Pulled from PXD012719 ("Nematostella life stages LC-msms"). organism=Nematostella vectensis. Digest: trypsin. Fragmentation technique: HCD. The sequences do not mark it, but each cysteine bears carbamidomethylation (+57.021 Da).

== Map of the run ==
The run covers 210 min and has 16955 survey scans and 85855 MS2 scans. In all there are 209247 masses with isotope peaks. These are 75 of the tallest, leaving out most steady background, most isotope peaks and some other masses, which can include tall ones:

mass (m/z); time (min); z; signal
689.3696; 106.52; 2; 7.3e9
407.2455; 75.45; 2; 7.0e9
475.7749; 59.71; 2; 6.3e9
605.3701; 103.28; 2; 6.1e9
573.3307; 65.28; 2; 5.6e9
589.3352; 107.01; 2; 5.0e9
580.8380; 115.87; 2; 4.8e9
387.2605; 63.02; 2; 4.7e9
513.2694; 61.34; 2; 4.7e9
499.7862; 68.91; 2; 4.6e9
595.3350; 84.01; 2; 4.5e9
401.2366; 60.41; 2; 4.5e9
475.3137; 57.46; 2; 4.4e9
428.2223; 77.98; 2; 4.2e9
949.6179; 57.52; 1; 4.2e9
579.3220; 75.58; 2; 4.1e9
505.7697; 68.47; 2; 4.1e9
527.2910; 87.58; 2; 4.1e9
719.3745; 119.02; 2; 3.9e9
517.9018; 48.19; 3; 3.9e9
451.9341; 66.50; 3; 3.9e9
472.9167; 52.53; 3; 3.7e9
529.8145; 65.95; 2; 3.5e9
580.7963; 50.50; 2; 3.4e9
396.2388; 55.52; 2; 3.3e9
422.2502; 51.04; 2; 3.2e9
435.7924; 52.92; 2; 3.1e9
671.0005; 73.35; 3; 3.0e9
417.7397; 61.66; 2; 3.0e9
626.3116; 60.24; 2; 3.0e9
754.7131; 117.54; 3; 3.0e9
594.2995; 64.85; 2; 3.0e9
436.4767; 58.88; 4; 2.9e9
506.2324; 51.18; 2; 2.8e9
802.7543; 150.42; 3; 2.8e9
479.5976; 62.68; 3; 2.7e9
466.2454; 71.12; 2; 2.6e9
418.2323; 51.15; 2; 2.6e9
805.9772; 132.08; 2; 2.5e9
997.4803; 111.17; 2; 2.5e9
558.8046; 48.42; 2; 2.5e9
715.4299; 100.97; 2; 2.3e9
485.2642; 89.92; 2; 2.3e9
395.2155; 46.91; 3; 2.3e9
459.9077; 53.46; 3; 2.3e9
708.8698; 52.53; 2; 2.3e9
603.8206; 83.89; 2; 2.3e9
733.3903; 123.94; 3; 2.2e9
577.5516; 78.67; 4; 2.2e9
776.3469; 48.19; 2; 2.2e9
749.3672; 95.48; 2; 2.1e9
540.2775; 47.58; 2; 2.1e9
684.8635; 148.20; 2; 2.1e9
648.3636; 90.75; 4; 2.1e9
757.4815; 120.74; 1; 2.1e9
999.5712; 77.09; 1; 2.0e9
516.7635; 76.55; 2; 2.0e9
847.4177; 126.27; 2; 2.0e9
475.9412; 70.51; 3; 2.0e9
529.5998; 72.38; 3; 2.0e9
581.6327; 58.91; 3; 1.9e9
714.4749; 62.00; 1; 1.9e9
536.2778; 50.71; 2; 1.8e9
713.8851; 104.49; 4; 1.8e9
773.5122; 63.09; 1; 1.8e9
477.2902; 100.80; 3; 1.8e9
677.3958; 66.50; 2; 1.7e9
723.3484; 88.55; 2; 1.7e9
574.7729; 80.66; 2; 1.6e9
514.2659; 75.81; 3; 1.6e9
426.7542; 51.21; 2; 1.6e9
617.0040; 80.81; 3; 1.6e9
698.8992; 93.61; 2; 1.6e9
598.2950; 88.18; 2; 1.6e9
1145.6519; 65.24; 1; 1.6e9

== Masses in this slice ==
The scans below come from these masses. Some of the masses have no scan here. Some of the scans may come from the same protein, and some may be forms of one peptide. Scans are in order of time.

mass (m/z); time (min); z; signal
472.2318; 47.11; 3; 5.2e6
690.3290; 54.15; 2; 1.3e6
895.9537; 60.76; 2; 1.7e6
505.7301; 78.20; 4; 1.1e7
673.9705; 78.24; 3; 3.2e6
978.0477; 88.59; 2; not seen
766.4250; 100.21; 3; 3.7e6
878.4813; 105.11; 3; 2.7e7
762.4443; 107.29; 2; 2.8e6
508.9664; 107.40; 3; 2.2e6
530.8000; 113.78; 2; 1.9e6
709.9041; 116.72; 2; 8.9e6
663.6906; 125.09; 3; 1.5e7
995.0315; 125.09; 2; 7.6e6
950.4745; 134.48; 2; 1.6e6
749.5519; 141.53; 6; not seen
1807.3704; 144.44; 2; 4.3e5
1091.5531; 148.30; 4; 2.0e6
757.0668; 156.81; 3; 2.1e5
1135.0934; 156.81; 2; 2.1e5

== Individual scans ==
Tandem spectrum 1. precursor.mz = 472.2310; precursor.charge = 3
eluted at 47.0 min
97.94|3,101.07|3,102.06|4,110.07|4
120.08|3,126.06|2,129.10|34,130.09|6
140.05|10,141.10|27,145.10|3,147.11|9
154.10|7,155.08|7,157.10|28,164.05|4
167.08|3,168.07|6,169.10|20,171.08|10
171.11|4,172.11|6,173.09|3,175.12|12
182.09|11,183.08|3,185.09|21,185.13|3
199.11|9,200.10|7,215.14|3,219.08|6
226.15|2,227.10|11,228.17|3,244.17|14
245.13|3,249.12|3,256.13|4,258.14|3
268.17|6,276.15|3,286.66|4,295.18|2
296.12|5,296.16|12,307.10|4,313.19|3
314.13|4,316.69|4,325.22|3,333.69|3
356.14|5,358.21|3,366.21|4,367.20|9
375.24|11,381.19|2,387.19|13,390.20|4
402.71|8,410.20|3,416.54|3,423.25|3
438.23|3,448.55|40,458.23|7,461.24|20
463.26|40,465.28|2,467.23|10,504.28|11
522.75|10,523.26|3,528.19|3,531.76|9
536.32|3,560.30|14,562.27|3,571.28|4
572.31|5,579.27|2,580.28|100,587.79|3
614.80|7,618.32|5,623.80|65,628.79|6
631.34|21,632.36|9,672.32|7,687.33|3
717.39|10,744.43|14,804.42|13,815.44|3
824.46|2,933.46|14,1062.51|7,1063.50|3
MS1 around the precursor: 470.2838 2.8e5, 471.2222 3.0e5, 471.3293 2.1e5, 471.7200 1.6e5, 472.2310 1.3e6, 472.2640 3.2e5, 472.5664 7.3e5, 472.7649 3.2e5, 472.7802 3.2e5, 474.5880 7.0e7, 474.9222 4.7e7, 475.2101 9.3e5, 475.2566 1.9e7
Marked peaks: 175.12: y1 | 375.24: y3 | 504.28: y4 | 316.69: y5 2+ | 804.42: y7 | 402.71: y7 2+ | 933.46: y8 | 467.23: y8 2+ | 1062.51: y9 | 531.76: y9 2+ | 580.28: y10 2+ | 387.19: y10 3+ | 623.80: y11 2+ | 672.32: y12 2+ | 448.55: y12 3+ | 169.10: b2 | 256.13: b3 | 358.21: y3-NH3 | 458.23: y8-H2O 2+ | 522.75: y9-H2O 2+ | 571.28: y10-H2O 2+ | 614.80: y11-H2O 2+ | 141.10: a2 | 296.12: internal SPE-H2O | 314.13: internal SPE | 356.14: internal PEE | 528.19: internal PEEGD | 102.06: imm(E)
Proposed sequence: APSPEEGDKESLR
Estimated probability: 99%

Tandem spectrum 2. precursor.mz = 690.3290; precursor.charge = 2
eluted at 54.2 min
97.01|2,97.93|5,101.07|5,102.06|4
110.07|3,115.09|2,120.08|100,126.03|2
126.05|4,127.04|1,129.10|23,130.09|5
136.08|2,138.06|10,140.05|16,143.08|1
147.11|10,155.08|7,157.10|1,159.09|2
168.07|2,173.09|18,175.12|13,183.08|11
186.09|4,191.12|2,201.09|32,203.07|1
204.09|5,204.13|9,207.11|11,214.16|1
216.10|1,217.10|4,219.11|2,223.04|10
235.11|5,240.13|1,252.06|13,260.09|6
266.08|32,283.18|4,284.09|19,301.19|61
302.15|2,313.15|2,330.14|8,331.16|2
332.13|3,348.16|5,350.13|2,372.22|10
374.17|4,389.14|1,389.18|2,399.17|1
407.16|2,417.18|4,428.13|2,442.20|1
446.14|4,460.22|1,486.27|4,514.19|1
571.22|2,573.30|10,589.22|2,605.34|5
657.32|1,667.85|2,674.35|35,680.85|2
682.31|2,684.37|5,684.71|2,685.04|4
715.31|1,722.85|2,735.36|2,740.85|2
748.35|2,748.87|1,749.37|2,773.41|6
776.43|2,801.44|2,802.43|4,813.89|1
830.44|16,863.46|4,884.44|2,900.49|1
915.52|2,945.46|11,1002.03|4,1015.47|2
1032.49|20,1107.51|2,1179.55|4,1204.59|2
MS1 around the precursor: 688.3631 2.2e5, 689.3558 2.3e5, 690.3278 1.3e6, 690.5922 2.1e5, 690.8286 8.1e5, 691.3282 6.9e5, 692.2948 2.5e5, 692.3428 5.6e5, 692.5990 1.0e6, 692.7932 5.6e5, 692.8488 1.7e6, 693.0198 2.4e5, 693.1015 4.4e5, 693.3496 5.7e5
Marked peaks: 147.11: y1 | 204.13: y2 | 301.19: y3 | 372.22: y4 | 486.27: y5 | 573.30: y6 | 674.35: y7 | 773.41: y8 | 830.44: y9 | 945.46: y10 | 1032.49: y11 | 1179.55: y12 | 201.09: b2 | 348.16: b3 | 129.10: y1-H2O | 130.09: y1-NH3 | 283.18: y3-H2O | 657.32: y7-NH3 | 1015.47: y11-NH3 | 183.08: b2-H2O | 330.14: b3-H2O | 417.18: b4-H2O | 589.22: b6-H2O | 102.06: a1 | 173.09: a2 | 155.08: internal PG | 157.10: internal GV | 186.09: internal NA | 191.12: internal AF-CO | 203.07: internal SD | 207.11: internal FS-CO | 217.10: internal FS-H2O | 219.11: internal AF | 235.11: internal FS | 260.09: internal SDG | 332.13: internal FSD-H2O | 350.13: internal FSD | 374.17: internal TSNA | 407.16: internal FSDG | 120.08: imm(F)
Proposed sequence: EAFSDGVTSNAPGK
Estimated probability: 99%

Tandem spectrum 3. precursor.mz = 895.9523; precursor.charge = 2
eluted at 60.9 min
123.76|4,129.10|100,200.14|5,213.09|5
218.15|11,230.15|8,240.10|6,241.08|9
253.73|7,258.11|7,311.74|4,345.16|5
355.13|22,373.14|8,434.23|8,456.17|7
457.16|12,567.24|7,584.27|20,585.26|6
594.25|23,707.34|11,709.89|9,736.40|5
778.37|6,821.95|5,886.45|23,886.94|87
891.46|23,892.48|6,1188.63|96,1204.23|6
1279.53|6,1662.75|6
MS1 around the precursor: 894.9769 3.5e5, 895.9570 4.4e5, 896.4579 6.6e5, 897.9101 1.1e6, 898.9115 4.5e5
Marked peaks: 218.15: y2 | 434.23: y4 | 594.25: y5 | 707.34: y6 | 778.37: y7 | 891.46: y8 | 1188.63: y11 | 258.11: b2 | 373.14: b3 | 129.10: y1-H2O | 200.14: y2-H2O | 240.10: b2-H2O | 241.08: b2-NH3 | 355.13: b3-H2O | 456.17: b4-H2O | 457.16: b4-NH3 | 584.27: b5-H2O | 585.26: b5-NH3 | 886.45: precursor-H2O 2+ | 886.94: precursor-NH3 2+ | 230.15: internal TK | 345.16: internal AIC
Proposed sequence: QEDTKPTVLAICSEAK picked at isotope +1
Estimated probability: 99%

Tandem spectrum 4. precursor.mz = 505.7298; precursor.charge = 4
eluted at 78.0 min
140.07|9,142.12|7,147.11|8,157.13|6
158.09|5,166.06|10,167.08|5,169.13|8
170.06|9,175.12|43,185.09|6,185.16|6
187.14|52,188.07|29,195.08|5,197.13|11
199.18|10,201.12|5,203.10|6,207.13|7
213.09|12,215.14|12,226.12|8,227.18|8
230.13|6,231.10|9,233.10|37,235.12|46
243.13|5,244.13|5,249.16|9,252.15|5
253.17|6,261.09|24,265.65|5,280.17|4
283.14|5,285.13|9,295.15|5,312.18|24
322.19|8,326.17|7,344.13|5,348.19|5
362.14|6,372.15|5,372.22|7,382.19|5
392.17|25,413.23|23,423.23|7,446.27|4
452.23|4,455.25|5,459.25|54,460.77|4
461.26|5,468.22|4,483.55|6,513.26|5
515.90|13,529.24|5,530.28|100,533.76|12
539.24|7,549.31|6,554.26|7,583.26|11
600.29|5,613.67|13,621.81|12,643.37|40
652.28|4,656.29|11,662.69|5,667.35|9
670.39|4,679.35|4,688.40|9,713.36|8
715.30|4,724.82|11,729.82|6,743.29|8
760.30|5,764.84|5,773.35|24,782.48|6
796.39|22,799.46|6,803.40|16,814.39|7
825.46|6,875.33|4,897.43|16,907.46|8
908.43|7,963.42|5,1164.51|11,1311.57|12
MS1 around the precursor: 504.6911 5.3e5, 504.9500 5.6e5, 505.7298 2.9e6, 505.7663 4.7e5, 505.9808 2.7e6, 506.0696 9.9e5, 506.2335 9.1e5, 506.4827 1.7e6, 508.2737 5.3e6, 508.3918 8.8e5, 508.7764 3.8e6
Marked peaks: 175.12: y1 | 312.18: y2 | 459.25: y3 | 230.13: y3 2+ | 530.28: y4 | 265.65: y4 2+ | 643.37: y5 | 322.19: y5 2+ | 803.40: y6 | 963.42: y7 | 539.24: y8 2+ | 1164.51: y9 | 1311.57: y10 | 656.29: y10 2+ | 724.82: y11 2+ | 483.55: y11 3+ | 773.35: y12 2+ | 515.90: y12 3+ | 261.09: b2 | 362.14: b3 | 529.24: b9 2+ | 158.09: y1-NH3 | 295.15: y2-NH3 | 513.26: y4-NH3 | 764.84: y12-NH3 2+ | 344.13: b3-H2O | 554.26: b5-H2O | 233.10: a2 | 187.14: internal TI-CO | 197.13: internal TI-H2O | 203.10: internal ET-CO | 207.13: internal PH-CO | 213.09: internal ET-H2O | 215.14: internal TI | 231.10: internal ET | 235.12: internal PH | 285.13: internal HF | 382.19: internal PHF | 583.26: internal PHFSN | 743.29: internal PHFSNC
Proposed sequence: METIPHFSNCCLAFHR
Estimated probability: 99%

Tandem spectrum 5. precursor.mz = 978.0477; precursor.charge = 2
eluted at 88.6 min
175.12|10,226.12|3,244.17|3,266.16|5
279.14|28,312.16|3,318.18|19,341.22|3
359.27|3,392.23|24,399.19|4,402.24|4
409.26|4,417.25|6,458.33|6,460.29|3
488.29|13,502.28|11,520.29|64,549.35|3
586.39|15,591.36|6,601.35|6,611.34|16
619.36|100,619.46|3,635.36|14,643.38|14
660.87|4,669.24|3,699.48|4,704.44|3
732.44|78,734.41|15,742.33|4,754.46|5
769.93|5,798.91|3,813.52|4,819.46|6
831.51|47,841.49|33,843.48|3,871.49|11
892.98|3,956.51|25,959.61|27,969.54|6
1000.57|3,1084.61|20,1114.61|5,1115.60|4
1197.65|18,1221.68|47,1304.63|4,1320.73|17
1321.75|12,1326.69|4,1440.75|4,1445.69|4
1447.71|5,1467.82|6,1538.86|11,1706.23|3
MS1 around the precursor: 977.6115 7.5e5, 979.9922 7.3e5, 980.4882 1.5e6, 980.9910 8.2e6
Marked peaks: 175.12: y1 | 402.24: y4 | 754.46: y8 | 841.49: y9 | 956.51: y10 | 1084.61: y11 | 1221.68: y12 | 611.34: y12 2+ | 1320.73: y13 | 660.87: y13 2+ | 1467.82: y14 | 1538.86: y15 | 769.93: y15 2+ | 819.46: y16 2+ | 892.98: y17 2+ | 318.18: b3 | 417.25: b4 | 488.29: b5 | 635.36: b6 | 734.41: b7 | 871.49: b8 | 1114.61: b10 | 1440.75: b14 | 460.29: a5 | 969.54: precursor-NH3 2+ | 341.22: internal LGGL
Proposed sequence: GIFVAFVHKDSPAALGGLR
Estimated probability: 99%

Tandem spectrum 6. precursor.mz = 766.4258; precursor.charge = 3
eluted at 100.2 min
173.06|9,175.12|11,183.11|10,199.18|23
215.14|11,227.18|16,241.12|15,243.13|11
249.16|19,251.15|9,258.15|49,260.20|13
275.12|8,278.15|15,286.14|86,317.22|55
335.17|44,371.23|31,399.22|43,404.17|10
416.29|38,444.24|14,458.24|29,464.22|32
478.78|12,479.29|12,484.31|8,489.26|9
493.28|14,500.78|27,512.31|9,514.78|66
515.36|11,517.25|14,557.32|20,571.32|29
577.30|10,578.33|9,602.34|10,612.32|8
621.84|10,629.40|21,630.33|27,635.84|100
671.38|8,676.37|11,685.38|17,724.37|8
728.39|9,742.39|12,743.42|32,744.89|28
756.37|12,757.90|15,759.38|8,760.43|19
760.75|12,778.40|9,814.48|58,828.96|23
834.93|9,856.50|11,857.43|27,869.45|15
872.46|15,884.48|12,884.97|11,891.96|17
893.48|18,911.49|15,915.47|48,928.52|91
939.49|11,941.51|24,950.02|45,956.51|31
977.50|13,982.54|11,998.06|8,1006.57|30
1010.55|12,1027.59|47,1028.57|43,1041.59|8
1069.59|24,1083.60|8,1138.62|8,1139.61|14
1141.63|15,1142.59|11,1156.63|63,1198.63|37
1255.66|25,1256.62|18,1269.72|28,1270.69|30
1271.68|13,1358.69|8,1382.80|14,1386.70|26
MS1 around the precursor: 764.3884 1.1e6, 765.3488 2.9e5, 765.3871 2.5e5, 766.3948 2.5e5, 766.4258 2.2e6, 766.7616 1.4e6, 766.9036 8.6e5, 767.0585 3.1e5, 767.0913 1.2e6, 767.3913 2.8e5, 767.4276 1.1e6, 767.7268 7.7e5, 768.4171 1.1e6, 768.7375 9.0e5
Marked peaks: 260.20: y2 | 317.22: y3 | 416.29: y4 | 515.36: y5 | 629.40: y6 | 814.48: y8 | 928.52: y9 | 1027.59: y10 | 1156.63: y11 | 1269.72: y12 | 1382.80: y13 | 760.43: y14 2+ | 828.96: y15 2+ | 893.48: y16 2+ | 950.02: y17 2+ | 1006.57: y18 2+ | 173.06: b2 | 286.14: b3 | 399.22: b4 | 512.31: b5 | 778.40: b7 | 915.47: b8 | 458.24: b8 2+ | 514.78: b9 2+ | 1141.63: b10 | 571.32: b10 2+ | 635.84: b11 2+ | 685.38: b12 2+ | 742.39: b13 2+ | 834.93: b15 2+ | 891.96: b16 2+ | 911.49: y9-NH3 | 1138.62: y11-H2O | 1139.61: y11-NH3 | 884.48: y16-H2O 2+ | 884.97: y16-NH3 2+ | 998.06: y18-NH3 2+ | 1010.55: b9-H2O | 676.37: b12-H2O 2+ | 258.15: a3 | 371.23: a4 | 484.31: a5 | 760.75: precursor-NH3 3+ | 199.18: internal LL-CO | 215.14: internal IE-CO | 227.18: internal LL | 243.13: internal IE | 251.15: internal HL | 275.12: internal HH | 404.17: internal EHH | 493.28: internal LIEH | 517.25: internal IEHH
Proposed sequence: N(deam)GLLIEHHLIEVNGQNVVGLK
Estimated probability: 95%

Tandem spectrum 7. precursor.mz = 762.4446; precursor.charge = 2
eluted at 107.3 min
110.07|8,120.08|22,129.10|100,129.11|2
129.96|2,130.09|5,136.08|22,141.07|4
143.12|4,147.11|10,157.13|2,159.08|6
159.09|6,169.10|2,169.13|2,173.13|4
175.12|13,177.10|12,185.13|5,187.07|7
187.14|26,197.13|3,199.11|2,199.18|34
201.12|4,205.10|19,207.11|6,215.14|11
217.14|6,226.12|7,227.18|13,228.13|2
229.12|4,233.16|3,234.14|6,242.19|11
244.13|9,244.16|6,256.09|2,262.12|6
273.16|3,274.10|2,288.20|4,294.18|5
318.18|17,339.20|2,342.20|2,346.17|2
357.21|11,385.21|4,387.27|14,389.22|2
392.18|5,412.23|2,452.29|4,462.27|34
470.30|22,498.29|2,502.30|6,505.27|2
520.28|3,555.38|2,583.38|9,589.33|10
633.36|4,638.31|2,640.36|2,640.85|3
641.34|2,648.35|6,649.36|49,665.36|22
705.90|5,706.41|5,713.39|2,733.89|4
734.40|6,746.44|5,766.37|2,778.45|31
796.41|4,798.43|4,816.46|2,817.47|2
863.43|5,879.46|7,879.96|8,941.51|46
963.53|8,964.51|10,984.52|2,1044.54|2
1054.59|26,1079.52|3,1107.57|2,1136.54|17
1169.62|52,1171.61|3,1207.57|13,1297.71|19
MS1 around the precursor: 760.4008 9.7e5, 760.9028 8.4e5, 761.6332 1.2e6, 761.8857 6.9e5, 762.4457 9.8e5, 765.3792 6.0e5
Marked peaks: 175.12: y1 | 288.20: y2 | 387.27: y3 | 502.30: y4 | 665.36: y5 | 778.45: y6 | 941.51: y7 | 1054.59: y8 | 1169.62: y9 | 1297.71: y10 | 649.36: y10 2+ | 705.90: y11 2+ | 227.18: b2 | 470.30: b4 | 583.38: b5 | 746.44: b6 | 640.36: y10-H2O 2+ | 640.85: y10-NH3 2+ | 452.29: b4-H2O | 199.18: a2 | 555.38: a5 | 201.12: internal DL-CO | 229.12: internal DL | 242.19: internal LK | 244.13: internal KD | 357.21: internal LKD | 392.18: internal DLY | 505.27: internal DLYL | 520.28: internal KDLY | 129.11: imm(R) | 136.08: imm(Y) | 706.41: y11 2+ M+1
Proposed sequence: LLKDLYLYDVLR
Estimated probability: 99%

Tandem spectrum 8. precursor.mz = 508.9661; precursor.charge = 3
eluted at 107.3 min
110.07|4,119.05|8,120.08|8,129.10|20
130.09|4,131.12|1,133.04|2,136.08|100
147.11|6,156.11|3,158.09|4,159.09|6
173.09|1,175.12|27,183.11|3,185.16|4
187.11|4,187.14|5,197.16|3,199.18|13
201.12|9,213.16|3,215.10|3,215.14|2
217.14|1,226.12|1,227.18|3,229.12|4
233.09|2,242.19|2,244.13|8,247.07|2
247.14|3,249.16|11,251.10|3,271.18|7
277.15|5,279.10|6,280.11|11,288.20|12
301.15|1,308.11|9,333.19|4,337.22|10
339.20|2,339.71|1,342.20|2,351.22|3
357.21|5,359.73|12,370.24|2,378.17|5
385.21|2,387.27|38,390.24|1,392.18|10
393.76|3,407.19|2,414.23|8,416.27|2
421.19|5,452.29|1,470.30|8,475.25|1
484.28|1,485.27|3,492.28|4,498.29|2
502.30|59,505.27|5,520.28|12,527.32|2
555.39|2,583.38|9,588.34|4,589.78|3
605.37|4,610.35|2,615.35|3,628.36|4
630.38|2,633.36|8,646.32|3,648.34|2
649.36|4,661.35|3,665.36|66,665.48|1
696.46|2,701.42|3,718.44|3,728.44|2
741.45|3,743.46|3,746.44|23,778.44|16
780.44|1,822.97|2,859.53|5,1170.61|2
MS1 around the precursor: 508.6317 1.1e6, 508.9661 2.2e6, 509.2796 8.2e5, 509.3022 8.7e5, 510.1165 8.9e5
Marked peaks: 175.12: y1 | 288.20: y2 | 387.27: y3 | 502.30: y4 | 665.36: y5 | 333.19: y5 2+ | 778.44: y6 | 649.36: y10 2+ | 227.18: b2 | 470.30: b4 | 583.38: b5 | 746.44: b6 | 859.53: b7 | 158.09: y1-NH3 | 271.18: y2-NH3 | 370.24: y3-NH3 | 484.28: y4-H2O | 485.27: y4-NH3 | 648.34: y5-NH3 | 452.29: b4-H2O | 728.44: b6-H2O | 199.18: a2 | 555.39: a5 | 185.16: internal VL-CO | 187.11: internal DV-CO | 201.12: internal DL-CO | 213.16: internal VL | 215.10: internal DV | 229.12: internal DL | 242.19: internal LK | 244.13: internal KD | 249.16: internal LY-CO | 251.10: internal YD-CO | 277.15: internal LY | 279.10: internal YD | 357.21: internal LKD | 378.17: internal YDV | 390.24: internal LYL | 392.18: internal DLY | 505.27: internal DLYL | 520.28: internal KDLY | 136.08: imm(Y)
Proposed sequence: LLKDLYLYDVLR picked at isotope +1
Estimated probability: 99%

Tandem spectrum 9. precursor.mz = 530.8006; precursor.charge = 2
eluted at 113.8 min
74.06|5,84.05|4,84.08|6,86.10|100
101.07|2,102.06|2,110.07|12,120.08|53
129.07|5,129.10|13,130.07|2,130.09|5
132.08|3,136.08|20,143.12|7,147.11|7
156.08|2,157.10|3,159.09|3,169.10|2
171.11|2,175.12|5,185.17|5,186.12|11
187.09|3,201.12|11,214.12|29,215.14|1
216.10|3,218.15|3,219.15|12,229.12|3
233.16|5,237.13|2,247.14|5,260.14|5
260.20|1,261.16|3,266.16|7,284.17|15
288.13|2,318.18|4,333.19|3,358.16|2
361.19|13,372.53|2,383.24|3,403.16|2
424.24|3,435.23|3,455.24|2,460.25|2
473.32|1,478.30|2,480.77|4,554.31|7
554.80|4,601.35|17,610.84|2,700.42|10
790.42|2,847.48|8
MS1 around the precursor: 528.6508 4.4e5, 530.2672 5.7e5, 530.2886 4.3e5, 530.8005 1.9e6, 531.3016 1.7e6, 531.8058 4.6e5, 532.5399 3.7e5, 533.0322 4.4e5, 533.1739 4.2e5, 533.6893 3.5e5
Marked peaks: 147.11: y1 | 284.17: y2 | 383.24: y3 | 601.35: y5 | 700.42: y6 | 847.48: y7 | 424.24: y7 2+ | 214.12: b2 | 361.19: b3 | 460.25: b4 | 129.10: y1-H2O | 130.09: y1-NH3 | 266.16: y2-H2O | 186.12: a2 | 333.19: a3 | 143.12: internal VA-CO | 171.11: internal VA | 219.15: internal FV-CO | 237.13: internal VH | 247.14: internal FV | 318.18: internal FVA | 455.24: internal AFVH | 84.08: imm(K-NH3) | 86.10: imm(L/I) | 110.07: imm(H) | 120.08: imm(F)
Proposed sequence: (carb)-GIFVAFVHK
Estimated probability: 85%

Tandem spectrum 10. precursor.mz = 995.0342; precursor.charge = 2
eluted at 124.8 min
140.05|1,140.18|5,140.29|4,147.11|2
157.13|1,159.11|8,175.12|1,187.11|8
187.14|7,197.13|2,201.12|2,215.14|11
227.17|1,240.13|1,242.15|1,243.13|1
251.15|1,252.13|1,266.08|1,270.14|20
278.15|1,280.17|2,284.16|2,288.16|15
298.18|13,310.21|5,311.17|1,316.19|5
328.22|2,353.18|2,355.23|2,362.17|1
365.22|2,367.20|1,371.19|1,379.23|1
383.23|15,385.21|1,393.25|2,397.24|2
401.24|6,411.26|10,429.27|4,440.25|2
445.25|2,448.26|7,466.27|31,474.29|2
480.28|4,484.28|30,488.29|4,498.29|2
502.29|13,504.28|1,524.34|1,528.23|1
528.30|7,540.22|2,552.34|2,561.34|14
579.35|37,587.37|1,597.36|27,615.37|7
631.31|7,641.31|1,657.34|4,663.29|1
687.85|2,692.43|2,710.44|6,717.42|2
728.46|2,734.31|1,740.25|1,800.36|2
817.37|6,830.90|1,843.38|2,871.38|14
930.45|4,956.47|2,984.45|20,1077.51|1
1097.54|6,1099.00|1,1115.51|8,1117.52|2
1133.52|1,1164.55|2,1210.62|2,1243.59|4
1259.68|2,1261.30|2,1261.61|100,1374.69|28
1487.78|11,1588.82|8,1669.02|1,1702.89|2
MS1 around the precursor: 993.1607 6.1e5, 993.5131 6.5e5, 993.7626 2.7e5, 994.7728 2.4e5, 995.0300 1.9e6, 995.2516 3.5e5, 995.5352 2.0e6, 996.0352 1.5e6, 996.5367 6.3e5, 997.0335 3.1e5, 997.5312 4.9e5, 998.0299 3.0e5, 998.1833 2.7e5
Marked peaks: 147.11: y1 | 278.15: y2 | 528.30: y4 | 657.34: y5 | 817.37: y6 | 930.45: y7 | 1164.55: y9 | 1261.61: y10 | 631.31: y10 2+ | 1374.69: y11 | 687.85: y11 2+ | 1487.78: y12 | 1588.82: y13 | 187.11: b2 | 288.16: b3 | 401.24: b4 | 502.29: b5 | 615.37: b6 | 728.46: b7 | 1243.59: y10-H2O | 270.14: b3-H2O | 383.23: b4-H2O | 484.28: b5-H2O | 597.36: b6-H2O | 710.44: b7-H2O | 159.11: a2 | 474.29: a5 | 587.37: a6 | 187.14: internal TL-CO | 197.13: internal TL-H2O | 201.12: internal VT | 215.14: internal TL | 227.17: internal II | 251.15: internal HI | 280.17: internal IPS-H2O | 298.18: internal IPS | 310.21: internal LTI-H2O | 316.19: internal TLT | 328.22: internal LTI | 411.26: internal IIPS | 429.27: internal TLTI | 445.25: internal IPSF | 540.22: internal ICEH | 734.31: internal PSFICE
Proposed sequence: SVTLTIIPSFICEHIMK
Estimated probability: 99%

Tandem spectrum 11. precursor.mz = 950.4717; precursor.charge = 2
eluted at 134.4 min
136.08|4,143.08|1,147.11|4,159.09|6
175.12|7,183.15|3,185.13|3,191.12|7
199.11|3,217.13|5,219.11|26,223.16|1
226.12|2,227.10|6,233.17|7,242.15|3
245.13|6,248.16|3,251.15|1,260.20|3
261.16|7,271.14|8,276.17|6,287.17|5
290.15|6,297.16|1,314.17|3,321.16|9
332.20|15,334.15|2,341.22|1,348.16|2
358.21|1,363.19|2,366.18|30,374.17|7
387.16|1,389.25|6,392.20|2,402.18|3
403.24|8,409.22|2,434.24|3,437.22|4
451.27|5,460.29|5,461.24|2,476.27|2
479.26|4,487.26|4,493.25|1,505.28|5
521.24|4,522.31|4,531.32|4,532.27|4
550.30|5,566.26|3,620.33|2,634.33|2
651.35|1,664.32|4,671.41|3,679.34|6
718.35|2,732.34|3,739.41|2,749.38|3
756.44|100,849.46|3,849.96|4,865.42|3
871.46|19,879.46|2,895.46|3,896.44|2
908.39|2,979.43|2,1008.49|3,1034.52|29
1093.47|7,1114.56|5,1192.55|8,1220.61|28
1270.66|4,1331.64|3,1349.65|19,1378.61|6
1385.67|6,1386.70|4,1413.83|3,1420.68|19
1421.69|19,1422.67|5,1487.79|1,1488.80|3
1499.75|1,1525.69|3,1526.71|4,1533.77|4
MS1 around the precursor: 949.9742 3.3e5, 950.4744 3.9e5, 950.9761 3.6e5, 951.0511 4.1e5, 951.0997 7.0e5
Marked peaks: 147.11: y1 | 248.16: y2 | 363.19: y3 | 476.27: y4 | 749.38: y6 | 896.44: y7 | 1114.56: y9 | 1270.66: y11 | 1385.67: y12 | 143.08: b2 | 271.14: b3 | 402.18: b4
Proposed sequence: AAQMLDGVFAFCIIDTK
Estimated probability: 90%
Probably co-isolated: FAFLAEWYDPQAALTR, 2+, precursor 949.98. Ions: 175.12: y1 | 219.11: b2 | 276.17: y2 | 366.18: b3 | 389.25: y3 | 460.29: y4 | 479.26: b4 | 531.32: y5 | 550.30: b5 | 756.44: y7 | 865.42: b7 | 871.46: y8 | 1034.52: y9 | 1220.61: y10 | 1349.65: y11 | 1420.68: y12 | 1533.77: y13

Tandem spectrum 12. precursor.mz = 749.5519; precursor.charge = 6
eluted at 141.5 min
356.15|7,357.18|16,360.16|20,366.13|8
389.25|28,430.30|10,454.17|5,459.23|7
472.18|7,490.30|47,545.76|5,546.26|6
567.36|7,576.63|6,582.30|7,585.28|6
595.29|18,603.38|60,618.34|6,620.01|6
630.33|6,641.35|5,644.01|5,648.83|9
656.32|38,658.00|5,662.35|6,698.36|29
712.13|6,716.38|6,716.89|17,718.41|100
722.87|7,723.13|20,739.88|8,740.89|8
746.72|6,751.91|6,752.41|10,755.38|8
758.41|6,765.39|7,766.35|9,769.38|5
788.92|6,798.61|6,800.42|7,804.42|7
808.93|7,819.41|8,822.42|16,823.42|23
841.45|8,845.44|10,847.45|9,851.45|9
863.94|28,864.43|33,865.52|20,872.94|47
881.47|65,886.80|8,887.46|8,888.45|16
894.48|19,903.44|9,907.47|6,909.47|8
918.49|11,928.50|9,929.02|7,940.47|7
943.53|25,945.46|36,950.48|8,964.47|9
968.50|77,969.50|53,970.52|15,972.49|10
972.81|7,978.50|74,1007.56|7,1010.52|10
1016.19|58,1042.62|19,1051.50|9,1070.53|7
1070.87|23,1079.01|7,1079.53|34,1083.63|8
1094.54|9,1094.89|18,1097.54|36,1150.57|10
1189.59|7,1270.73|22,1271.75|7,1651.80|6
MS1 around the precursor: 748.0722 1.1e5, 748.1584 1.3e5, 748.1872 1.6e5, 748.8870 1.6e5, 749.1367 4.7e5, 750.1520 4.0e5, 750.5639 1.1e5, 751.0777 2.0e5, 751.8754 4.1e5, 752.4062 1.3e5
Marked peaks: 389.25: y3 | 490.30: y4 | 603.38: y5 | 718.41: y6 | 881.47: y7 | 968.50: y8 | 1097.54: y9 | 722.87: y12 2+ | 648.83: b12 2+ | 698.36: b13 2+ | 822.42: b15 2+ | 872.94: b16 2+ | 582.30: b16 3+ | 1079.01: b20 2+ | 945.46: b26 3+ | 978.50: b27 3+ | 1016.19: b28 3+ | 1070.53: b29 3+ | 950.48: y8-H2O | 1079.53: y9-H2O | 1150.57: b11-NH3 | 739.88: b14-H2O 2+ | 863.94: b16-H2O 2+ | 864.43: b16-NH3 2+ | 356.15: internal PEE | 366.13: internal SYD
Proposed sequence: KVAAHIGSEHHEVTFTPEEGIQALHDVIYALESYDITTIR picked at isotope +2
Estimated probability: 90%

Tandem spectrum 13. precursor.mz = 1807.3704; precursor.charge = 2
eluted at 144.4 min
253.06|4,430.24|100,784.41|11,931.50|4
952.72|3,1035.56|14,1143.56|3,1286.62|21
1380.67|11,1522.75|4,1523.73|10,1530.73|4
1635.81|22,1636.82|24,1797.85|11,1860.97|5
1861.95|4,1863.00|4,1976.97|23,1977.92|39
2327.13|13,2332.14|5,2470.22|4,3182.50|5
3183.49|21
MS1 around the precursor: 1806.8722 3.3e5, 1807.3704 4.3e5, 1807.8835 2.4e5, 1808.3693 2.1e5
Marked peaks: 430.24: y4 | 1286.62: y12 | 2332.14: y20 | 1380.67: y24 2+ | 1143.56: b10 | 1522.75: b13 | 1635.81: b14 | 3182.50: b27 | 1797.85: precursor-NH3 2+ | 1636.82: b14 M+1 | 3183.49: b27 M+1
Proposed sequence: SVFEELFPGHHELIPYMWLPQWTGATDPSAR picked at isotope +2
Estimated probability: 60%

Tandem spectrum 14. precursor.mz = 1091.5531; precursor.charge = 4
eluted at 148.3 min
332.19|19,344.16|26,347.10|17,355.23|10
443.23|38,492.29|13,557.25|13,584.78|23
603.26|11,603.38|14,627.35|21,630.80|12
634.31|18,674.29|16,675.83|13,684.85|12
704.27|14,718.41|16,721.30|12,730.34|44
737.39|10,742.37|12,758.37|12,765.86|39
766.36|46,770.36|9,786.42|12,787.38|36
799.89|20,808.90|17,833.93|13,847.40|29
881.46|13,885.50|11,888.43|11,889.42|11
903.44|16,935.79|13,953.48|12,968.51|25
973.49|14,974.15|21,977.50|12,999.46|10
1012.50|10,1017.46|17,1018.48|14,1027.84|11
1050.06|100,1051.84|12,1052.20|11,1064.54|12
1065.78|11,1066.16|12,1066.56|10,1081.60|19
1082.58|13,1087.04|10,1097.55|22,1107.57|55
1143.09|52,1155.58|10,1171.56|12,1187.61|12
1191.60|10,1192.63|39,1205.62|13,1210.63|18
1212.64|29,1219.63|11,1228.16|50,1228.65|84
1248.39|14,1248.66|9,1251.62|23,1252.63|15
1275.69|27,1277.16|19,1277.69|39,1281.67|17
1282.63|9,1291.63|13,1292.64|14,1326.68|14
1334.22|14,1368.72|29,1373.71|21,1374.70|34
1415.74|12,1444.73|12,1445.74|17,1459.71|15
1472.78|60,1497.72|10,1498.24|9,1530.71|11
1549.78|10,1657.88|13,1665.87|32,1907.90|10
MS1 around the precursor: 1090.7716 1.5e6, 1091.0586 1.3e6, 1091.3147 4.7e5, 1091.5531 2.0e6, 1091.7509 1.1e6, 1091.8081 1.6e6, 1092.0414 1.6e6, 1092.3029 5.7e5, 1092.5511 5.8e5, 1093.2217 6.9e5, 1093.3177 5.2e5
Marked peaks: 603.38: y5 | 718.41: y6 | 881.46: y7 | 968.51: y8 | 1097.55: y9 | 1210.63: y10 | 1281.67: y11 | 1444.73: y12 | 1373.71: y24 2+ | 492.29: b5 | 584.78: b11 2+ | 634.31: b12 2+ | 758.37: b14 2+ | 808.90: b15 2+ | 935.79: b26 3+ | 1459.71: b27 2+ | 973.49: b27 3+ | 1027.84: b28 3+ | 1291.63: b35 3+ | 1192.63: y10-H2O | 1187.61: y21-NH3 2+ | 675.83: b13-H2O 2+ | 1497.72: b14-H2O | 799.89: b15-H2O 2+ | 1087.04: precursor-NH3 4+
Proposed sequence: VAAHIGSEHHEVTFTPEEGIQALHDVIYALESYDITTIR picked at isotope +1
Estimated probability: 90%

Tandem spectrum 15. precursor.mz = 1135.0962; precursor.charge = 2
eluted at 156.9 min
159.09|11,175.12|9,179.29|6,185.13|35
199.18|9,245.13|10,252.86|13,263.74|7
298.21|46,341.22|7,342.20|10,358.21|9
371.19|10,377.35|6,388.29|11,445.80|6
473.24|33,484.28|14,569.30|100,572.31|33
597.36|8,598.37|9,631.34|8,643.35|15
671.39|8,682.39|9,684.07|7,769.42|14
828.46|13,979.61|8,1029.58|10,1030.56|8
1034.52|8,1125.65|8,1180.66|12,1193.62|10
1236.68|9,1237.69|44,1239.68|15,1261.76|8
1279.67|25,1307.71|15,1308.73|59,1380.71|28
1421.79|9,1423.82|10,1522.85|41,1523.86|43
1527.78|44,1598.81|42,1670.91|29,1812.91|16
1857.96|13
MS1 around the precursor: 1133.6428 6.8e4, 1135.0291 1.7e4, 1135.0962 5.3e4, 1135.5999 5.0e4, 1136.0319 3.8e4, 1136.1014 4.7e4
Marked peaks: 175.12: y1 | 569.30: y5 | 682.39: y6 | 769.42: y7 | 1029.58: y9 | 1279.67: y11 | 1380.71: y12 | 1527.78: y13 | 1598.81: y14 | 1812.91: y16 | 572.31: b5 | 671.39: b6 | 631.34: y11-H2O 2+ | 358.21: internal PFL | 473.24: internal PFLD
Proposed sequence: VPFLDVAFTSYFLSLPPAER
Estimated probability: 99%

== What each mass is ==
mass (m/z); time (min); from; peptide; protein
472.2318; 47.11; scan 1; APSPEEGDKESLR; Asparagine synthetase [glutamine-hydrolyzing] (A7RXD3)
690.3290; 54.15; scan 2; EAFSDGVTSNAPGK; Asparagine synthetase [glutamine-hydrolyzing] (A7RXD3)
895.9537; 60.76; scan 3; QEDTKPTVLAICSEAK picked at isotope +1; Asparagine synthetase [glutamine-hydrolyzing] (A7RXD3)
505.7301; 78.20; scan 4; METIPHFSNCCLAFHR; Asparagine synthetase [glutamine-hydrolyzing] (A7RXD3)
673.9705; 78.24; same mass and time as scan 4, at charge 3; METIPHFSNCCLAFHR; Asparagine synthetase [glutamine-hydrolyzing] (A7RXD3)
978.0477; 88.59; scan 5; GIFVAFVHKDSPAALGGLR; PDZ domain-containing protein (A7S2D9)
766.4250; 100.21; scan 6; N(deam)GLLIEHHLIEVNGQNVVGLK; PDZ domain-containing protein (A7S2D9)
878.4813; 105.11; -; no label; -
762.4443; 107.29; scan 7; LLKDLYLYDVLR; Asparagine synthetase [glutamine-hydrolyzing] (A7RXD3)
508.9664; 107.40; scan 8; LLKDLYLYDVLR picked at isotope +1; Asparagine synthetase [glutamine-hydrolyzing] (A7RXD3)
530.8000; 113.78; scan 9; (carb)-GIFVAFVHK; PDZ domain-containing protein (A7S2D9)
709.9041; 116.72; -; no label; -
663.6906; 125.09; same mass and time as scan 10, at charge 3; SVTLTIIPSFICEHIMK; PDZ domain-containing protein (A7S2D9)
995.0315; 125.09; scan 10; SVTLTIIPSFICEHIMK; PDZ domain-containing protein (A7S2D9)
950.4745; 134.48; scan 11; AAQMLDGVFAFCIIDTK; Asparagine synthetase [glutamine-hydrolyzing] (A7RXD3)
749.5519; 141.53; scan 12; KVAAHIGSEHHEVTFTPEEGIQALHDVIYALESYDITTIR picked at isotope +2; Asparagine synthetase [glutamine-hydrolyzing] (A7RXD3)
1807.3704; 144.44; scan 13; SVFEELFPGHHELIPYMWLPQWTGATDPSAR picked at isotope +2 (uncertain); Asparagine synthetase [glutamine-hydrolyzing] (A7RXD3), if the peptide is right
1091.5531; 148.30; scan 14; VAAHIGSEHHEVTFTPEEGIQALHDVIYALESYDITTIR picked at isotope +1; Asparagine synthetase [glutamine-hydrolyzing] (A7RXD3)
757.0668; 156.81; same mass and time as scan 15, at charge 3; VPFLDVAFTSYFLSLPPAER; Asparagine synthetase [glutamine-hydrolyzing] (A7RXD3)
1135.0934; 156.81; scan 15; VPFLDVAFTSYFLSLPPAER; Asparagine synthetase [glutamine-hydrolyzing] (A7RXD3)

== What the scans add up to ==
- Scans 1, 2, 3, 4, 7, 8, 11, 12, 14 and 15: 9 peptides of Asparagine synthetase [glutamine-hydrolyzing] (NEMVEDRAFT_v1g163815, A7RXD3). These scans cover residues 33-48, 112-128, 149-164, 298-337, 377-401, 415-434 and 465-478 of its 555 residues. Scan 13 may belong here too.
- Scans 5, 6, 9 and 10: 4 peptides of PDZ domain-containing protein (NEMVEDRAFT_v1g101975, A7S2D9). These scans cover residues 97-115, 192-212 and 226-242 of its 260 residues.